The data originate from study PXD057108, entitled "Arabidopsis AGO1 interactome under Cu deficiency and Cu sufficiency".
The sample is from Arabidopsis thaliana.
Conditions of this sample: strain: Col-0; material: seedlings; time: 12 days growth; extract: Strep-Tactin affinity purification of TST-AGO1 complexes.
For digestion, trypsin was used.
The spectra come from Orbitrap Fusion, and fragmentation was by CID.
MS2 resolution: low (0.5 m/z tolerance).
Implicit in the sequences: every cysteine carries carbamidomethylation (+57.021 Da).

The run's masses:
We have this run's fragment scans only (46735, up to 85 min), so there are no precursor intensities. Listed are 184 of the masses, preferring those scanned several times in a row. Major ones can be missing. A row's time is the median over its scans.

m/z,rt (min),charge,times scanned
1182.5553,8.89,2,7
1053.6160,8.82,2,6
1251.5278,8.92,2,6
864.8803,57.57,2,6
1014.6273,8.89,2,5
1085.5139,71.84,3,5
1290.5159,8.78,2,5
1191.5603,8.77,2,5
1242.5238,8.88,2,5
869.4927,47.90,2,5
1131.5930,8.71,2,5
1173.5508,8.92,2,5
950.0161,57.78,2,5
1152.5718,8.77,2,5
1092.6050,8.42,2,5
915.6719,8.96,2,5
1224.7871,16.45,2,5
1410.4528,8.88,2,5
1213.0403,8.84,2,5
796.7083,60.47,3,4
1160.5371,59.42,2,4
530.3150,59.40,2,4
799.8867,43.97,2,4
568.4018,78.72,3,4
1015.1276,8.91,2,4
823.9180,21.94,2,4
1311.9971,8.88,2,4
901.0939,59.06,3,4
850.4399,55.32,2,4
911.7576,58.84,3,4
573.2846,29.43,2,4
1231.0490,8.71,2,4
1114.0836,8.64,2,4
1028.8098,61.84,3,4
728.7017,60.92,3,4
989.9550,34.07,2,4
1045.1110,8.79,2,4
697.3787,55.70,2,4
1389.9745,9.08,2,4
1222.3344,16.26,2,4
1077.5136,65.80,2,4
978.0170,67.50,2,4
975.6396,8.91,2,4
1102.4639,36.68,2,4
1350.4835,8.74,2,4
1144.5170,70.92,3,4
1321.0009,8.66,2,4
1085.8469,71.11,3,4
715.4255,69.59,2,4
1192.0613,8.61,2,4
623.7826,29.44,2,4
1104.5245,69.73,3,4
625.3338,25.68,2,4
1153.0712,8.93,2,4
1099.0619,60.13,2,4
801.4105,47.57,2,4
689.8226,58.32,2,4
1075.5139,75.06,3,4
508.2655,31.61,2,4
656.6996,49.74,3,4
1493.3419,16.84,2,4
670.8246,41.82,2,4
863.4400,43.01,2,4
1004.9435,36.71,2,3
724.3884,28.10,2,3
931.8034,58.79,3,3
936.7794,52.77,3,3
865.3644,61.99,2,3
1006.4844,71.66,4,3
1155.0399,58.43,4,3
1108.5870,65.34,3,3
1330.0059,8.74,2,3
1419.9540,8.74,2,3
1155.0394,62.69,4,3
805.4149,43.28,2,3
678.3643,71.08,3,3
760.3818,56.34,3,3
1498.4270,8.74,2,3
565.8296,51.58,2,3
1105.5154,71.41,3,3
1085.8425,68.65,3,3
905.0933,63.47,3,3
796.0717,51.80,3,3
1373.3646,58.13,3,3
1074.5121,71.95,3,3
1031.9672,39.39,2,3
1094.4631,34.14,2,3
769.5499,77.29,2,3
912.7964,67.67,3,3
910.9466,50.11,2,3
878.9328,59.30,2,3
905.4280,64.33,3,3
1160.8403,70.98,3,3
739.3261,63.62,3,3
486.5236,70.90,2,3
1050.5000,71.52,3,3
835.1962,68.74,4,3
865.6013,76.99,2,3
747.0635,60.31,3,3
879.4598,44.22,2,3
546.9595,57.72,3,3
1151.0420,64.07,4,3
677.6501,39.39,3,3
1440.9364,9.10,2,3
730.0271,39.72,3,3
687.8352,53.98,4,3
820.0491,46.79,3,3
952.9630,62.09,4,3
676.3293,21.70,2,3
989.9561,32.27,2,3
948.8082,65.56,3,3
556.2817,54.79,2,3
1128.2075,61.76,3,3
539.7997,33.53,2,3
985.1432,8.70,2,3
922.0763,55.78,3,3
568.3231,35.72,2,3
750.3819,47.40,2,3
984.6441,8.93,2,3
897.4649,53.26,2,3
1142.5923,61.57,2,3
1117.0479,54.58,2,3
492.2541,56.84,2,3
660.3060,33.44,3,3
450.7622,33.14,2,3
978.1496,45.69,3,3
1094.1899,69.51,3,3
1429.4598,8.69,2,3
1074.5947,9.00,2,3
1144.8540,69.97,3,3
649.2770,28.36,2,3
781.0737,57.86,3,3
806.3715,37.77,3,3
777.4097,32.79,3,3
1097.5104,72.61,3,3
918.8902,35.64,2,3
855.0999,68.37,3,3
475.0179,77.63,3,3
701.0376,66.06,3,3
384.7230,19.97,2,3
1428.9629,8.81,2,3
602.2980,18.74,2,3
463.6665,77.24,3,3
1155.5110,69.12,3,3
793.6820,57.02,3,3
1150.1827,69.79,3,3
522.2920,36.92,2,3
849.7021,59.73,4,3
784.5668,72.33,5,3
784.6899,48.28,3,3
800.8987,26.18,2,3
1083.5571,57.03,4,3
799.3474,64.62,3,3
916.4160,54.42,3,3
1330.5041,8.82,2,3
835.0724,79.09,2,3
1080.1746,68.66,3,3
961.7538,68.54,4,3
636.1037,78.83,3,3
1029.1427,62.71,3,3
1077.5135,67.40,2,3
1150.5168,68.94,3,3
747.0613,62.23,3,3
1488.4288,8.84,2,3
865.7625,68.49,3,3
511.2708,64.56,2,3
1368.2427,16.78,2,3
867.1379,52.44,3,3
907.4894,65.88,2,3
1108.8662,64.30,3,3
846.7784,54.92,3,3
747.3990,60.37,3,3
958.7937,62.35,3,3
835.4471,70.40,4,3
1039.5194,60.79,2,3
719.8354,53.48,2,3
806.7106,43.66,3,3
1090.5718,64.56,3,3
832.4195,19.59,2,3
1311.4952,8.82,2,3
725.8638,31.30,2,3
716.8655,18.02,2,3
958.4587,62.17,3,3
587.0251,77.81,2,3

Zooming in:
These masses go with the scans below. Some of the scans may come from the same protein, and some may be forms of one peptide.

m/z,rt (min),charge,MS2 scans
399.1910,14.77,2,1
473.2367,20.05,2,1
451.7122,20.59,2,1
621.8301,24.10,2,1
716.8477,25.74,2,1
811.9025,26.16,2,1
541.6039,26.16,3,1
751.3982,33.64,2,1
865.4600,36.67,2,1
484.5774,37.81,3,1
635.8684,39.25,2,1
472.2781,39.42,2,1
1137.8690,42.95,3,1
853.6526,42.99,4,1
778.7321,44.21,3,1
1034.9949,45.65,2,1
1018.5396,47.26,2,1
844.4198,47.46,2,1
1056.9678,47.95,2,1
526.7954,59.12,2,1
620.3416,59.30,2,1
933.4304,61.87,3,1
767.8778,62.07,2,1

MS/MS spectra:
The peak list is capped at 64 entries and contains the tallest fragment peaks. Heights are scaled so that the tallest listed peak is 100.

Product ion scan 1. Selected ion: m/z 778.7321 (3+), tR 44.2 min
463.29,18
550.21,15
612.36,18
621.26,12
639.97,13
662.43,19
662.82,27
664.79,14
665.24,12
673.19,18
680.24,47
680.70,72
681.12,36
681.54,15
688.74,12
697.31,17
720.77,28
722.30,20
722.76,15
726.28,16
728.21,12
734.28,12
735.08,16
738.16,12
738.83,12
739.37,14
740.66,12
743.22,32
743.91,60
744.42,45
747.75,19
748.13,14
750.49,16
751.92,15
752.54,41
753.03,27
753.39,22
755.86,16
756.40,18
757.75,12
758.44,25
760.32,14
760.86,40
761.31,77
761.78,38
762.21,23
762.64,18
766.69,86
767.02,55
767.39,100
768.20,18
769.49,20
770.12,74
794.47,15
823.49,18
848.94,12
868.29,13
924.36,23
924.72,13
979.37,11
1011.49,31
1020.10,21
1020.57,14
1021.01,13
Match: KPQDVLLSINNTSTSDASTSAGK 90%
Source protein: Uncharacterized protein T17F15.80 (T17F15.80, Q9SU68)
Fragment ions:
463.29 y5
550.21 y6
621.26 y7
756.40 b14^2
794.47 b7
823.49 y9
924.36 y10
1011.49 y11

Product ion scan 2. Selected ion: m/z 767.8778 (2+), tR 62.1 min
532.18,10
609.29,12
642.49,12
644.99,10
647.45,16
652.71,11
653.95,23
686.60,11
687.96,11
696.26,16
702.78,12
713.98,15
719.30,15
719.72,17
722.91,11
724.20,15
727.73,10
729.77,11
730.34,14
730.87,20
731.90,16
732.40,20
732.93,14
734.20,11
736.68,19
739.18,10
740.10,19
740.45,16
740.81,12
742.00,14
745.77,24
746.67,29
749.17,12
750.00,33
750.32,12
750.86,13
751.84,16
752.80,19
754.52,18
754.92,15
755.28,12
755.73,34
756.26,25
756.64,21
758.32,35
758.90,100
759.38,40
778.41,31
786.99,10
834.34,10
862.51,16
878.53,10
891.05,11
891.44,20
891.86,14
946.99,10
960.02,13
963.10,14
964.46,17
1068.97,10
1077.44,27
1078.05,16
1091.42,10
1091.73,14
Match: QSEVSLLMDEVER 90%
Source protein: Protein CASP (CASP, Q9LS42)
Fragment ions:
532.18 y4
647.45 y5
740.45 b7-NH3
758.90 prec-H2O^2
778.41 y6
891.44 y7
1091.73 y9

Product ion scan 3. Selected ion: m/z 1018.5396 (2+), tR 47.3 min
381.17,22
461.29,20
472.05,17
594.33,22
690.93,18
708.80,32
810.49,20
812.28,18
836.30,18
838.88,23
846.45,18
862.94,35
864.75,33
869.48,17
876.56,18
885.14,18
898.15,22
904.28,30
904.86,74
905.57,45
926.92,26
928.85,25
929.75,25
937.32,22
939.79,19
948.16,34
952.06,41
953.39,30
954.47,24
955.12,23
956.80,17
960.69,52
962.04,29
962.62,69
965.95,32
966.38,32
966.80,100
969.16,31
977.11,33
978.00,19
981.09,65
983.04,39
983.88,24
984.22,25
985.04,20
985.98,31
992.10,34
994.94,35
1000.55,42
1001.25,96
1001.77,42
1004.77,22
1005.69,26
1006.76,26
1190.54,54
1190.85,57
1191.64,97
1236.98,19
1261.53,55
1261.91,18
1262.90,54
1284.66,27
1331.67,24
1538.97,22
Match: LAQGEYIAPEKIENVYAK 90%
Source protein: Long chain acyl-CoA synthetase 6, peroxisomal (LACS6, Q8LPS1)
Fragment ions:
381.17 y3
594.33 y5
836.30 y7
846.45 b8
962.04 y17^2
1190.85 y10
1261.53 y11

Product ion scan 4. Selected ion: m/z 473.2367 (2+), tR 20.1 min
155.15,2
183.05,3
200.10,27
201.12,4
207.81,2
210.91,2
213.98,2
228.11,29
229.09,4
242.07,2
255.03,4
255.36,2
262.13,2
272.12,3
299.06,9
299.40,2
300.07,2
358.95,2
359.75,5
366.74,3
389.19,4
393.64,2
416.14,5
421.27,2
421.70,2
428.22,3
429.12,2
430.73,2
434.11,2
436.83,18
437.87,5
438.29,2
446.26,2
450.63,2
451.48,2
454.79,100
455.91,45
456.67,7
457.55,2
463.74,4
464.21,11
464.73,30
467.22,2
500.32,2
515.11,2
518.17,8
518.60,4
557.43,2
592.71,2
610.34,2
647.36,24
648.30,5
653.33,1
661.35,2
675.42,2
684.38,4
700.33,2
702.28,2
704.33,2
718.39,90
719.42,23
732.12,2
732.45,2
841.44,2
Match: NLAEENQK 99%
Source protein: Protein CASP (CASP, Q9LS42)
Fragment ions:
200.10 a2
228.11 b2
299.06 b3
359.75 y6^2
389.19 y3
428.22 b4
464.21 prec-H2O^2
518.17 y4
647.36 y5
648.30 y5 iso1
718.39 y6
719.42 y6 iso1

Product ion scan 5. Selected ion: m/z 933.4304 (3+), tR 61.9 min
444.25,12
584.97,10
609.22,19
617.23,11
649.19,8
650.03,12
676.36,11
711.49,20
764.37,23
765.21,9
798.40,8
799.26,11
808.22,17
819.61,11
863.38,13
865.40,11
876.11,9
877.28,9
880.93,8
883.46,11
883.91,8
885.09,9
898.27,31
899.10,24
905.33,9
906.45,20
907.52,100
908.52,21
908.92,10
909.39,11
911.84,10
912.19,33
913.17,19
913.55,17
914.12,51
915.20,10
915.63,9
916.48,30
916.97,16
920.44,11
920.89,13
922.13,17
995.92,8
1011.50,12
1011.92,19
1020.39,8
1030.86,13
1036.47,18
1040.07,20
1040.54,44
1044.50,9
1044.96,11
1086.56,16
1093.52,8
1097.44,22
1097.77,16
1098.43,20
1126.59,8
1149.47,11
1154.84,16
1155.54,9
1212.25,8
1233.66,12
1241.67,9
Match: DFDLNDGPVGDDAAVEPSMVLNQHSR 90%
Source protein: Uncharacterized protein T17F15.80 (T17F15.80, Q9SU68)
Fragment ions:
649.19 y11^2
885.09 y16^2
907.52 b18^2
913.55 y17^2
1011.50 y19^2
1040.07 y20^2
1097.44 y21^2
1154.84 y22^2

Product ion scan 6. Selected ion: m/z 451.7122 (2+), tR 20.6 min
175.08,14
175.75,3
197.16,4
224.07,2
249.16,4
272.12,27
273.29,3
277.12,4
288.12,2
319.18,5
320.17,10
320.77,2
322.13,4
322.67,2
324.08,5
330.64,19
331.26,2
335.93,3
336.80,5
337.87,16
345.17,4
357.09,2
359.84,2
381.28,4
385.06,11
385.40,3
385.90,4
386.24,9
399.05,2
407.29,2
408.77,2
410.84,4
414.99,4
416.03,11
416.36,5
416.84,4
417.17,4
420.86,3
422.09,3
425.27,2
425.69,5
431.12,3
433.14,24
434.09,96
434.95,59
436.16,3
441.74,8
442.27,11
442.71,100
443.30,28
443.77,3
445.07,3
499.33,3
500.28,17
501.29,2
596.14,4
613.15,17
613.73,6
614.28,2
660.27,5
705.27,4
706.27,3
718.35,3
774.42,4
Match: ELCNNPR 98%
Source protein: Long chain acyl-CoA synthetase 6, peroxisomal (LACS6, Q8LPS1)
Fragment ions:
175.08 y1
272.12 y2
330.64 y5^2
385.06 b3-H2O
386.24 y3
442.71 prec-H2O^2
500.28 y4
501.29 y4 iso1
613.15 b5-H2O
660.27 y5

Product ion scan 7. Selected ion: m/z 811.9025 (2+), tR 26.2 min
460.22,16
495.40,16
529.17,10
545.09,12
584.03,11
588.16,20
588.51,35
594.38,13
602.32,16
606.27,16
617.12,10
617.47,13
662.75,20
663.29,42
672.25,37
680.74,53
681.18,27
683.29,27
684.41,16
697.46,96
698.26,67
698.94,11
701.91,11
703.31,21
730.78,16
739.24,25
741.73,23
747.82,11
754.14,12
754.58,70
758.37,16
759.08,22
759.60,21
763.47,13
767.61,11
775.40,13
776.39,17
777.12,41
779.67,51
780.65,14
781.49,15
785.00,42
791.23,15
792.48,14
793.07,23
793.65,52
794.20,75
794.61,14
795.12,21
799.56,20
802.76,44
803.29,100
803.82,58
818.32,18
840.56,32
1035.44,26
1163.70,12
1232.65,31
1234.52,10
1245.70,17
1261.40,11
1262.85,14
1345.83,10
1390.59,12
Match: YVQDYNHDKVVSR 99%
Source protein: Protein CASP (CASP, Q9LS42)
Fragment ions:
460.22 y4
588.51 y5
617.12 y10^2
680.74 y11^2
703.31 y6
803.29 prec-H2O^2
803.82 prec-NH3^2
840.56 y7
1035.44 b8
1163.70 b9
1232.65 y10

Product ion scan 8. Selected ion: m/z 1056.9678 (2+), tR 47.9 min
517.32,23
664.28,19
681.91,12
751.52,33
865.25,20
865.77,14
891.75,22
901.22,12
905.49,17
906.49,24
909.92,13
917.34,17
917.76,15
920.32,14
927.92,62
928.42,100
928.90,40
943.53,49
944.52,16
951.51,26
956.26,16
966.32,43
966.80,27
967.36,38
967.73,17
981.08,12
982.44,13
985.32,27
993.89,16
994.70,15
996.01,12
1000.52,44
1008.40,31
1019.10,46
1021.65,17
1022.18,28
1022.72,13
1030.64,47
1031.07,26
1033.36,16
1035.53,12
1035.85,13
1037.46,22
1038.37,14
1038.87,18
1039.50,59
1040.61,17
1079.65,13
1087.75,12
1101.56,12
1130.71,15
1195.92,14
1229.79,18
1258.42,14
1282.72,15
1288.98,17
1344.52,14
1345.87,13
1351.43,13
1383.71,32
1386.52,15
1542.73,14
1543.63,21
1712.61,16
Match: SGNPTNCTSDITNSFDQVR 99%
Source protein: Uncharacterized protein T17F15.80 (T17F15.80, Q9SU68)
Fragment ions:
517.32 y4
664.28 y5
751.52 y6
865.25 y7
901.22 b9-H2O
928.42 y16^2
966.32 y8
1079.65 y9
1344.52 b13-H2O
1542.73 y13

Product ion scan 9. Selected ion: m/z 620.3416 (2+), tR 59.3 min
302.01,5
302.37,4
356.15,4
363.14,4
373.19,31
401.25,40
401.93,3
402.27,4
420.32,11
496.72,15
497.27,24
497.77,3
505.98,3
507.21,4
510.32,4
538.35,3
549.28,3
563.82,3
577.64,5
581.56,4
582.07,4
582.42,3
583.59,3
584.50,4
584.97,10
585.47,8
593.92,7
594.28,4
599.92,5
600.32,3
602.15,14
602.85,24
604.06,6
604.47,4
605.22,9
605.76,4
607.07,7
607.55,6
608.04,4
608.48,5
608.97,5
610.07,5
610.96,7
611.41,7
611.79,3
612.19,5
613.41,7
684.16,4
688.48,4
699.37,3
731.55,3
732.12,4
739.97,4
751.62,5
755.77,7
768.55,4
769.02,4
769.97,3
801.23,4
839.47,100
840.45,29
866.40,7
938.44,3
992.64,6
Match: GPFVPPEDLLR 80%
Source protein: Uncharacterized protein T17F15.80 (T17F15.80, Q9SU68), if the peptide is right
Fragment ions:
373.19 a4
401.25 y3 or b4
420.32 y7^2
839.47 y7
840.45 y7 iso1
938.44 y8

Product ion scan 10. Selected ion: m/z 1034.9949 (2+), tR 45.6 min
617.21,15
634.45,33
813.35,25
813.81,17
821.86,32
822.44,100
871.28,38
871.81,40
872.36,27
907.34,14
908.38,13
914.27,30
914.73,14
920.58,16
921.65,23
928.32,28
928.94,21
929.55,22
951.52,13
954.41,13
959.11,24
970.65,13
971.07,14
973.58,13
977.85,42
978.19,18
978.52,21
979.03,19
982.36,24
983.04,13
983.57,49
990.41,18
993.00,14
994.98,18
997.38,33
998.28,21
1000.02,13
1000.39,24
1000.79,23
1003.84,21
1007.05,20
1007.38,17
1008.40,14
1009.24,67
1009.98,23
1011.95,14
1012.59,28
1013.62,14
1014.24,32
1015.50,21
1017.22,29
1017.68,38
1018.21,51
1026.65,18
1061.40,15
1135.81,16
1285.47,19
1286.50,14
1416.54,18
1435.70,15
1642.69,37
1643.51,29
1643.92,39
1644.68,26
Match: LVDVPEMNYTSADQPHPR 99%
Source protein: Long chain acyl-CoA synthetase 6, peroxisomal (LACS6, Q8LPS1)
Fragment ions:
634.45 y5
821.86 y14^2
871.81 y15^2
907.34 y8
928.94 y16^2
978.52 y17^2
1061.40 b9
1285.47 y11
1286.50 y11 iso1
1416.54 y12
1435.70 b13
1642.69 y14
1643.51 y14 iso1

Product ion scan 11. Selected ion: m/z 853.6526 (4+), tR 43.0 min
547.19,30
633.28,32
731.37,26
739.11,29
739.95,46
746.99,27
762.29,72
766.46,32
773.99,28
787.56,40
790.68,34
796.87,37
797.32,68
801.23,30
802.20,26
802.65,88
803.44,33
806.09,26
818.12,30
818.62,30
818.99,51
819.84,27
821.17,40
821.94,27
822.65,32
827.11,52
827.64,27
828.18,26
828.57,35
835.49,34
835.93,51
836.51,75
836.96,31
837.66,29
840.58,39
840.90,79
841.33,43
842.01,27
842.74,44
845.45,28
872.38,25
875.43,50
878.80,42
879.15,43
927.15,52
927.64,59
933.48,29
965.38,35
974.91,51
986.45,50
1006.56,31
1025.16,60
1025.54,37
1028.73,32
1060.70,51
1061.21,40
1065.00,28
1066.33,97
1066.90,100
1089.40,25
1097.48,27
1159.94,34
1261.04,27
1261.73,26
Match: SQLQTANEDTDNKKSDNIDSNSMLENSLTAK 90%
Source protein: Protein CASP (CASP, Q9LS42)
Fragment ions:
633.28 y6
762.29 y7
773.99 b21^3
787.56 b14^2
818.99 y15^2
872.38 b8
875.43 y8
1006.56 y9
1028.73 y28^3
1089.40 b30^3
1159.94 b21^2
1261.73 y23-H2O^2

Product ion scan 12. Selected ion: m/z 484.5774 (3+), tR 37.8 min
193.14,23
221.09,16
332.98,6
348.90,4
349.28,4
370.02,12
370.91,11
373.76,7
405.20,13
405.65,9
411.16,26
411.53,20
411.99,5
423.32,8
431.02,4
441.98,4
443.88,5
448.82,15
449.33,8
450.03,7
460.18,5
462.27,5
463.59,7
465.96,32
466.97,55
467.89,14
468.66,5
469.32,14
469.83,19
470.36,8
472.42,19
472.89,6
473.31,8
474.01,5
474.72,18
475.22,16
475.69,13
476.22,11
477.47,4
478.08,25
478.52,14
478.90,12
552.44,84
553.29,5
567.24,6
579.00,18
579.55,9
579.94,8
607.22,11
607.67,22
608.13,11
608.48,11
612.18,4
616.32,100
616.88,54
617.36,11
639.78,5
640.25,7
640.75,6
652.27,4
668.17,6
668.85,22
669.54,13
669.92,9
Match: GYQEEVDNITKR 95%
Source protein: Protein CASP (CASP, Q9LS42)
Fragment ions:
193.14 a2
221.09 b2
349.28 b3
411.53 b7^2 or y10^3
423.32 y7^2
465.96 y11^3
552.44 y9^2
607.22 b5
616.32 y10^2

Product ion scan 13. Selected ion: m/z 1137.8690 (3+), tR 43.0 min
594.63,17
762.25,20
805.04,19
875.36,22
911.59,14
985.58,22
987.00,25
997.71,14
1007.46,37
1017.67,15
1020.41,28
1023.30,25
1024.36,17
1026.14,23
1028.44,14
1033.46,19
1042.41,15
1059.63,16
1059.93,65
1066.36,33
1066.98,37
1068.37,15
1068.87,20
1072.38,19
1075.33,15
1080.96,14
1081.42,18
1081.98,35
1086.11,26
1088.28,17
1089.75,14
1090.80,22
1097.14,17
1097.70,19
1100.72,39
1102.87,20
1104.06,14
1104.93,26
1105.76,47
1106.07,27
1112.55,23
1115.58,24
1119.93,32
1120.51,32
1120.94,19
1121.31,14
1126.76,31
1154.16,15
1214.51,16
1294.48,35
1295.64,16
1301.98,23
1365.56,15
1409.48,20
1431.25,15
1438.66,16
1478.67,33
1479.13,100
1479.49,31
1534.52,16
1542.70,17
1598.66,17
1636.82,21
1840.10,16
Match: SQLQTANEDTDNKKSDNIDSNSMLENSLTAK 90%
Source protein: Protein CASP (CASP, Q9LS42)
Fragment ions:
762.25 y7
875.36 y8
1059.93 b19^2
1066.36 y29^3
1075.33 y10-H2O
1088.28 b10
1102.87 b20^2
1104.93 y20^2
1294.48 y12
1295.64 y12 iso1
1409.48 y13
1478.67 y27^2
1542.70 y28^2
1598.66 y29^2
1636.82 y15

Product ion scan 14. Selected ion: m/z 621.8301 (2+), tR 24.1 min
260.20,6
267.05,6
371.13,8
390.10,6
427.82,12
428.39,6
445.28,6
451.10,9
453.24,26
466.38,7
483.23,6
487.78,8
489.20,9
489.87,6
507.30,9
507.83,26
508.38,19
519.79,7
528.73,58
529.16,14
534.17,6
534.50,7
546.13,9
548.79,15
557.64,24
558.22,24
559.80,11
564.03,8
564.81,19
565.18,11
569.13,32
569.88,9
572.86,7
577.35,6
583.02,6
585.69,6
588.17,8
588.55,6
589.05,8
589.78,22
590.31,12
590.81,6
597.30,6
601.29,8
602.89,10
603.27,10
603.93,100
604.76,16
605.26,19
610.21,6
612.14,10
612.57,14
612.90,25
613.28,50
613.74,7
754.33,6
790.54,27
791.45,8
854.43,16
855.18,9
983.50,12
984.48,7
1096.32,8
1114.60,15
Match: KMEHEVTQLK 99%
Source protein: Protein CASP (CASP, Q9LS42)
Fragment ions:
371.13 b3-H2O
427.82 y7^2
489.20 y4
508.38 b4-H2O
548.79 b9^2 or y9-H2O^2
588.17 y5
612.90 prec-H2O^2
754.33 b6
854.43 y7
983.50 y8 or b8
1114.60 y9

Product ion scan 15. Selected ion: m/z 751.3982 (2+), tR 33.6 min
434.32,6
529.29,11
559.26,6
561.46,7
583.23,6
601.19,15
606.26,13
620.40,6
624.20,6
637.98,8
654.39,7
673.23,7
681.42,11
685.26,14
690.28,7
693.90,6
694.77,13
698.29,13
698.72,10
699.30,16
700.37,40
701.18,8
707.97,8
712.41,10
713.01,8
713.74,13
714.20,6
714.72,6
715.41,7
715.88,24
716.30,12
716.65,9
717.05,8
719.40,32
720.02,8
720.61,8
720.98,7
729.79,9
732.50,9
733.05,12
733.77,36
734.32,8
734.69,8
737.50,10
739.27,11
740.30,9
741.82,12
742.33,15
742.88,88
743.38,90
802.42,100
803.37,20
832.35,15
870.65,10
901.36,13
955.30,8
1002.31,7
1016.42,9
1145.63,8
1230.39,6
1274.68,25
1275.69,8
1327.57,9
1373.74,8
Match: KVEEDVPVSSGISR 99%
Source protein: Uncharacterized protein T17F15.80 (T17F15.80, Q9SU68)
Fragment ions:
583.23 b5-H2O
601.19 b5
606.26 y6
637.98 y12^2
700.37 b6
701.18 b6 iso1
742.33 prec-H2O^2
743.38 prec-NH3^2
802.42 y8
803.37 y8 iso1
901.36 y9
1016.42 y10
1145.63 y11
1274.68 y12
1275.69 y12 iso1
1327.57 b13
1373.74 y13

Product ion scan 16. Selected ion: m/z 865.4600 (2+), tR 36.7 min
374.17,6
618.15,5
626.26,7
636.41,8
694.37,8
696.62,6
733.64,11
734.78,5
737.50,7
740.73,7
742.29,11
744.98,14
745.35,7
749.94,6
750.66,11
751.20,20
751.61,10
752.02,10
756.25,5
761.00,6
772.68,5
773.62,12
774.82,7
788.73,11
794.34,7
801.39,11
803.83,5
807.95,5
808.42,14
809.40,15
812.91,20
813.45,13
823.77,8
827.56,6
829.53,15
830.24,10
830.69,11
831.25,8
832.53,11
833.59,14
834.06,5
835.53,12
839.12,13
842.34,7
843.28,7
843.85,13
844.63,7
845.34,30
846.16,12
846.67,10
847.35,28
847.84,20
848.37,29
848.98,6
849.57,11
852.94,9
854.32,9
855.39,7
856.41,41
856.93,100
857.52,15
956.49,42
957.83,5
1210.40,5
Match: QLSSSASLPLKEDQAR 90%
Source protein: Uncharacterized protein T17F15.80 (T17F15.80, Q9SU68)
Fragment ions:
374.17 y3
618.15 y5
744.98 y14^2
756.25 b8-H2O
801.39 y15^2
842.34 y7-NH3
854.32 b9-NH3
856.93 prec-H2O^2
956.49 y8

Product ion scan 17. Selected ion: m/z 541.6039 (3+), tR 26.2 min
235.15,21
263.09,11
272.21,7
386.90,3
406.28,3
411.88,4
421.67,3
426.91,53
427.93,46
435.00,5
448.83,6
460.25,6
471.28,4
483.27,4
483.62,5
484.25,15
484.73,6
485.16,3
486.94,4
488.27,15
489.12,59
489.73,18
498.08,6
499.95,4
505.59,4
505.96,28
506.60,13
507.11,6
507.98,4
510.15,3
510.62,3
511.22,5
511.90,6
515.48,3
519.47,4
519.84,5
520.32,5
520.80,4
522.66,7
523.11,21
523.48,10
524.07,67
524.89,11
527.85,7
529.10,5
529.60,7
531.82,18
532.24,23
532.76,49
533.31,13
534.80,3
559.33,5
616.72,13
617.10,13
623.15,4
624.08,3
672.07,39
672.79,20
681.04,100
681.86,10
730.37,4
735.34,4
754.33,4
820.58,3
Same neutral mass as scan 7, in a different charge state and at about the same time. The peaks in common include scan 7's y4, y10^2 and y11^2.
Match: YVQDYNHDKVVSR 98%
Source protein: Protein CASP (CASP, Q9LS42)
Fragment ions:
235.15 a2 or y6^3
263.09 b2
460.25 y4
488.27 b4-H2O
489.12 b4-NH3
505.96 b4
559.33 y9^2
616.72 y10^2
681.04 y11^2
730.37 y12^2

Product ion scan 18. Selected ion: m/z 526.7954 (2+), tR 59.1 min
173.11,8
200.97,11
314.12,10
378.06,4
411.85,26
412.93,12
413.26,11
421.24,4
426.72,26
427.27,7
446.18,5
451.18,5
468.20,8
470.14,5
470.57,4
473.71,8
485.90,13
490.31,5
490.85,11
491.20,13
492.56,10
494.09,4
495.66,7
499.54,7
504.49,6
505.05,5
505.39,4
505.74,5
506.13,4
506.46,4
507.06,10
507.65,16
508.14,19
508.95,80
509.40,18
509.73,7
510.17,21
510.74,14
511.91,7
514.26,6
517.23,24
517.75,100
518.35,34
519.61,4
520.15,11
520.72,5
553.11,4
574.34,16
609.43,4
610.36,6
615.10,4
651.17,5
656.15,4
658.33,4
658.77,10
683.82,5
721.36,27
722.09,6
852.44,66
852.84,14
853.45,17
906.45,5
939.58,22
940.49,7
Match: LSMFNSLLK 99%
Source protein: Protein CASP (CASP, Q9LS42)
Fragment ions:
173.11 a2
200.97 b2
314.12 b3-H2O
426.72 y7^2
451.18 a4
517.75 prec-H2O^2
574.34 y5
721.36 y6
852.44 y7
906.45 b8
939.58 y8
940.49 y8 iso1

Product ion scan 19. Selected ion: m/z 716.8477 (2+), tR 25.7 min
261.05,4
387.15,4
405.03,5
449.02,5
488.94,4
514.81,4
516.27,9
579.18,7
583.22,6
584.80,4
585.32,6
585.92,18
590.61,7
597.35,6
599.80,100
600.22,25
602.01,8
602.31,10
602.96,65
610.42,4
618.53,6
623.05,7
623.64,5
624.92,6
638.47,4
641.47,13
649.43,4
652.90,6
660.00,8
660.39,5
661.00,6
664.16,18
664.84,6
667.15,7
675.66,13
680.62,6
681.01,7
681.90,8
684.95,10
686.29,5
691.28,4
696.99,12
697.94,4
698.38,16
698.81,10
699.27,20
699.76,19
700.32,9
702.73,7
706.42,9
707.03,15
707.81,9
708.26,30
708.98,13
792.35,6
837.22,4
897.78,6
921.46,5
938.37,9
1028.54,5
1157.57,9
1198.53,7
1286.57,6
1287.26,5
Match: NRQLEQQMEEK 99%
Source protein: Protein CASP (CASP, Q9LS42)
Fragment ions:
387.15 y3-H2O
405.03 y3
641.47 b5
660.00 y10^2
664.16 y5
708.26 prec-H2O^2
792.35 y6
921.46 y7
1028.54 b8
1157.57 b9
1286.57 b10

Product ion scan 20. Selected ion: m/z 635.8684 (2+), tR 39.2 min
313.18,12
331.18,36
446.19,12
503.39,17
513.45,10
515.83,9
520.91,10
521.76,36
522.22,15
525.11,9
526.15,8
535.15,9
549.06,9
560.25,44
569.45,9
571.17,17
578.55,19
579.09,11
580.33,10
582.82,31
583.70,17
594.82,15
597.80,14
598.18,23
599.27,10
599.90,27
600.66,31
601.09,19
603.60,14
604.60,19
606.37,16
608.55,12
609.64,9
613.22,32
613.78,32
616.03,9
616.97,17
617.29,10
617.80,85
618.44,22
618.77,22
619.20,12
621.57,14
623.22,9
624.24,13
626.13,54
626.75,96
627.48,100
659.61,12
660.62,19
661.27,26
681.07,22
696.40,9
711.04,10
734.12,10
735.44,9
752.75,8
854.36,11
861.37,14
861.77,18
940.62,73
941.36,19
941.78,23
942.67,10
Match: unknown

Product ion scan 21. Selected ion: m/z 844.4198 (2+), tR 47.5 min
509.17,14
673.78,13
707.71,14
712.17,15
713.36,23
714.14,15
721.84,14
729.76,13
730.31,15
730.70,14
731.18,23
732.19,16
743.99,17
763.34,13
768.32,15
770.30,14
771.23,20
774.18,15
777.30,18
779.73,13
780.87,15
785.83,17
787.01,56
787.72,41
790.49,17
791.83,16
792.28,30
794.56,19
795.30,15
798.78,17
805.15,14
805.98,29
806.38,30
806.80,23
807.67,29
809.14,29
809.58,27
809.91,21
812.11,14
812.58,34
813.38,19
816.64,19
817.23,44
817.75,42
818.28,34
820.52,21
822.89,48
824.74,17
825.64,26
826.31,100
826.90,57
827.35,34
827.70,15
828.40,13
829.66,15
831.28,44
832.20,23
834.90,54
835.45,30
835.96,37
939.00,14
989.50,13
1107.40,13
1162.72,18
Match: LGGDALGDYLSTHPSGK 90%
Source protein: Mitochondrial metalloendopeptidase OMA1 (OMA1, Q9FLI5)
Fragment ions:
509.17 b6-H2O
713.36 y7
826.31 y8
835.45 prec-H2O^2
989.50 y9

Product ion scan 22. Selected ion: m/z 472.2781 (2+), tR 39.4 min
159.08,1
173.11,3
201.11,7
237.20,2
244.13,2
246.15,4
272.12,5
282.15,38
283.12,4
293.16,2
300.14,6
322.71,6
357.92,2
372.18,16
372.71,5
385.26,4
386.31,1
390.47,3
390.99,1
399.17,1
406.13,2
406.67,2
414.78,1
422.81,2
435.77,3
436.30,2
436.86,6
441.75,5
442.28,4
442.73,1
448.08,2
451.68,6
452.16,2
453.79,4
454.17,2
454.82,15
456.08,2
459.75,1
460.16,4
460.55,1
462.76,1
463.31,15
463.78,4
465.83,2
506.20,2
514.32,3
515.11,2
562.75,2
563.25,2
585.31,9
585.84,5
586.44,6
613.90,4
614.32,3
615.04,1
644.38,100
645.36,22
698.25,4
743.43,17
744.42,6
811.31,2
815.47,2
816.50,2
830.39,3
Match: LSVPVSDVK 75%
Source protein: Malate dehydrogenase 1, cytoplasmic (MDH1, P93819) (or a close relative), if the peptide is right
Fragment ions:
173.11 a2
201.11 b2
246.15 y2
272.12 a3
282.15 b3-H2O
300.14 b3
322.71 y6^2
372.18 y7^2
463.31 prec-H2O^2
644.38 y6
645.36 y6 iso1
698.25 b7
743.43 y7
744.42 y7 iso1
830.39 y8

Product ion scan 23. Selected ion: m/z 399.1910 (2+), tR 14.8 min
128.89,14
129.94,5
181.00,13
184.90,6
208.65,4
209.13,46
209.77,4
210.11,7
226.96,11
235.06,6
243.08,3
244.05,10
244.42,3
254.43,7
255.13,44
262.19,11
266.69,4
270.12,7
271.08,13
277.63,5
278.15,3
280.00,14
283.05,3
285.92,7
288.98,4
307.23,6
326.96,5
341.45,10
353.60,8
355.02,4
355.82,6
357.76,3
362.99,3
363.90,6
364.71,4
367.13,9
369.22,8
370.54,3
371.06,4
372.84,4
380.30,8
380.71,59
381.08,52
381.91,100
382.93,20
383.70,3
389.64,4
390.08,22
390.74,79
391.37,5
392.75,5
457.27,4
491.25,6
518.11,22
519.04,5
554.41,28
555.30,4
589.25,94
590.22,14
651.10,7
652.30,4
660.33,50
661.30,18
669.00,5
Match: HAAPNCK 99%
Source protein: Malate dehydrogenase 1, cytoplasmic (MDH1, P93819) (or a close relative)
Fragment ions:
181.00 a2
209.13 b2
262.19 b3-H2O
280.00 b3
307.23 y2
390.08 prec-H2O^2
491.25 b5
518.11 y4
519.04 y4 iso1
589.25 y5
590.22 y5 iso1
651.10 b6
660.33 y6
661.30 y6 iso1

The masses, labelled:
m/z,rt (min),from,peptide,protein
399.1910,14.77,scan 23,HAAPNCK,MDH1 (or a close relative)
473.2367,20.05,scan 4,NLAEENQK,CASP
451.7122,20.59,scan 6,ELCNNPR,LACS6
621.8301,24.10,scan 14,KMEHEVTQLK,CASP
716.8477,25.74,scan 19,NRQLEQQMEEK,CASP
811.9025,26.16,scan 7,YVQDYNHDKVVSR,CASP
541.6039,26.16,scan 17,YVQDYNHDKVVSR,CASP
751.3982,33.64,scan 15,KVEEDVPVSSGISR,T17F15.80
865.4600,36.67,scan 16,QLSSSASLPLKEDQAR,T17F15.80
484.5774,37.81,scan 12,GYQEEVDNITKR,CASP
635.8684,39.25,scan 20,unlabelled,-
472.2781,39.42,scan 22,LSVPVSDVK (uncertain),"MDH1 (or a close relative), if the peptide is right"
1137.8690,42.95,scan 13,SQLQTANEDTDNKKSDNIDSNSMLENSLTAK,CASP
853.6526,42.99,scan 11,SQLQTANEDTDNKKSDNIDSNSMLENSLTAK,CASP
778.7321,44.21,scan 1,KPQDVLLSINNTSTSDASTSAGK,T17F15.80
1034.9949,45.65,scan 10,LVDVPEMNYTSADQPHPR,LACS6
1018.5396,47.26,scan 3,LAQGEYIAPEKIENVYAK,LACS6
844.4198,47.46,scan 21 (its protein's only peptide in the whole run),LGGDALGDYLSTHPSGK,OMA1 (rests on one peptide)
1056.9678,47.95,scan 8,SGNPTNCTSDITNSFDQVR,T17F15.80
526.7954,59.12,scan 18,LSMFNSLLK,CASP
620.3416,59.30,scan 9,GPFVPPEDLLR (uncertain),"T17F15.80, if the peptide is right"
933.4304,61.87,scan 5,DFDLNDGPVGDDAAVEPSMVLNQHSR,T17F15.80
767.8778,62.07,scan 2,QSEVSLLMDEVER,CASP

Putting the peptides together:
- Scans 1, 5, 8, 15 and 16: 5 peptides of Uncharacterized protein T17F15.80 (T17F15.80, Q9SU68). These scans cover residues 984-997, 1225-1247, 1273-1291, 1347-1372 and 1571-1586 of its 1613 residues. Scan 9 may belong here too.
- Scans 2, 4, 7, 11, 12, 13, 14, 17, 18 and 19: 8 peptides of Protein CASP (CASP, Q9LS42). These scans cover residues 82-102, 175-185, 196-203, 255-267, 284-314, 418-427 and 562-574 of its 689 residues.
- Scans 3, 6 and 10: 3 peptides of Long chain acyl-CoA synthetase 6, peroxisomal (LACS6, Q8LPS1). These scans cover residues 481-498, 555-572 and 617-623 of its 701 residues.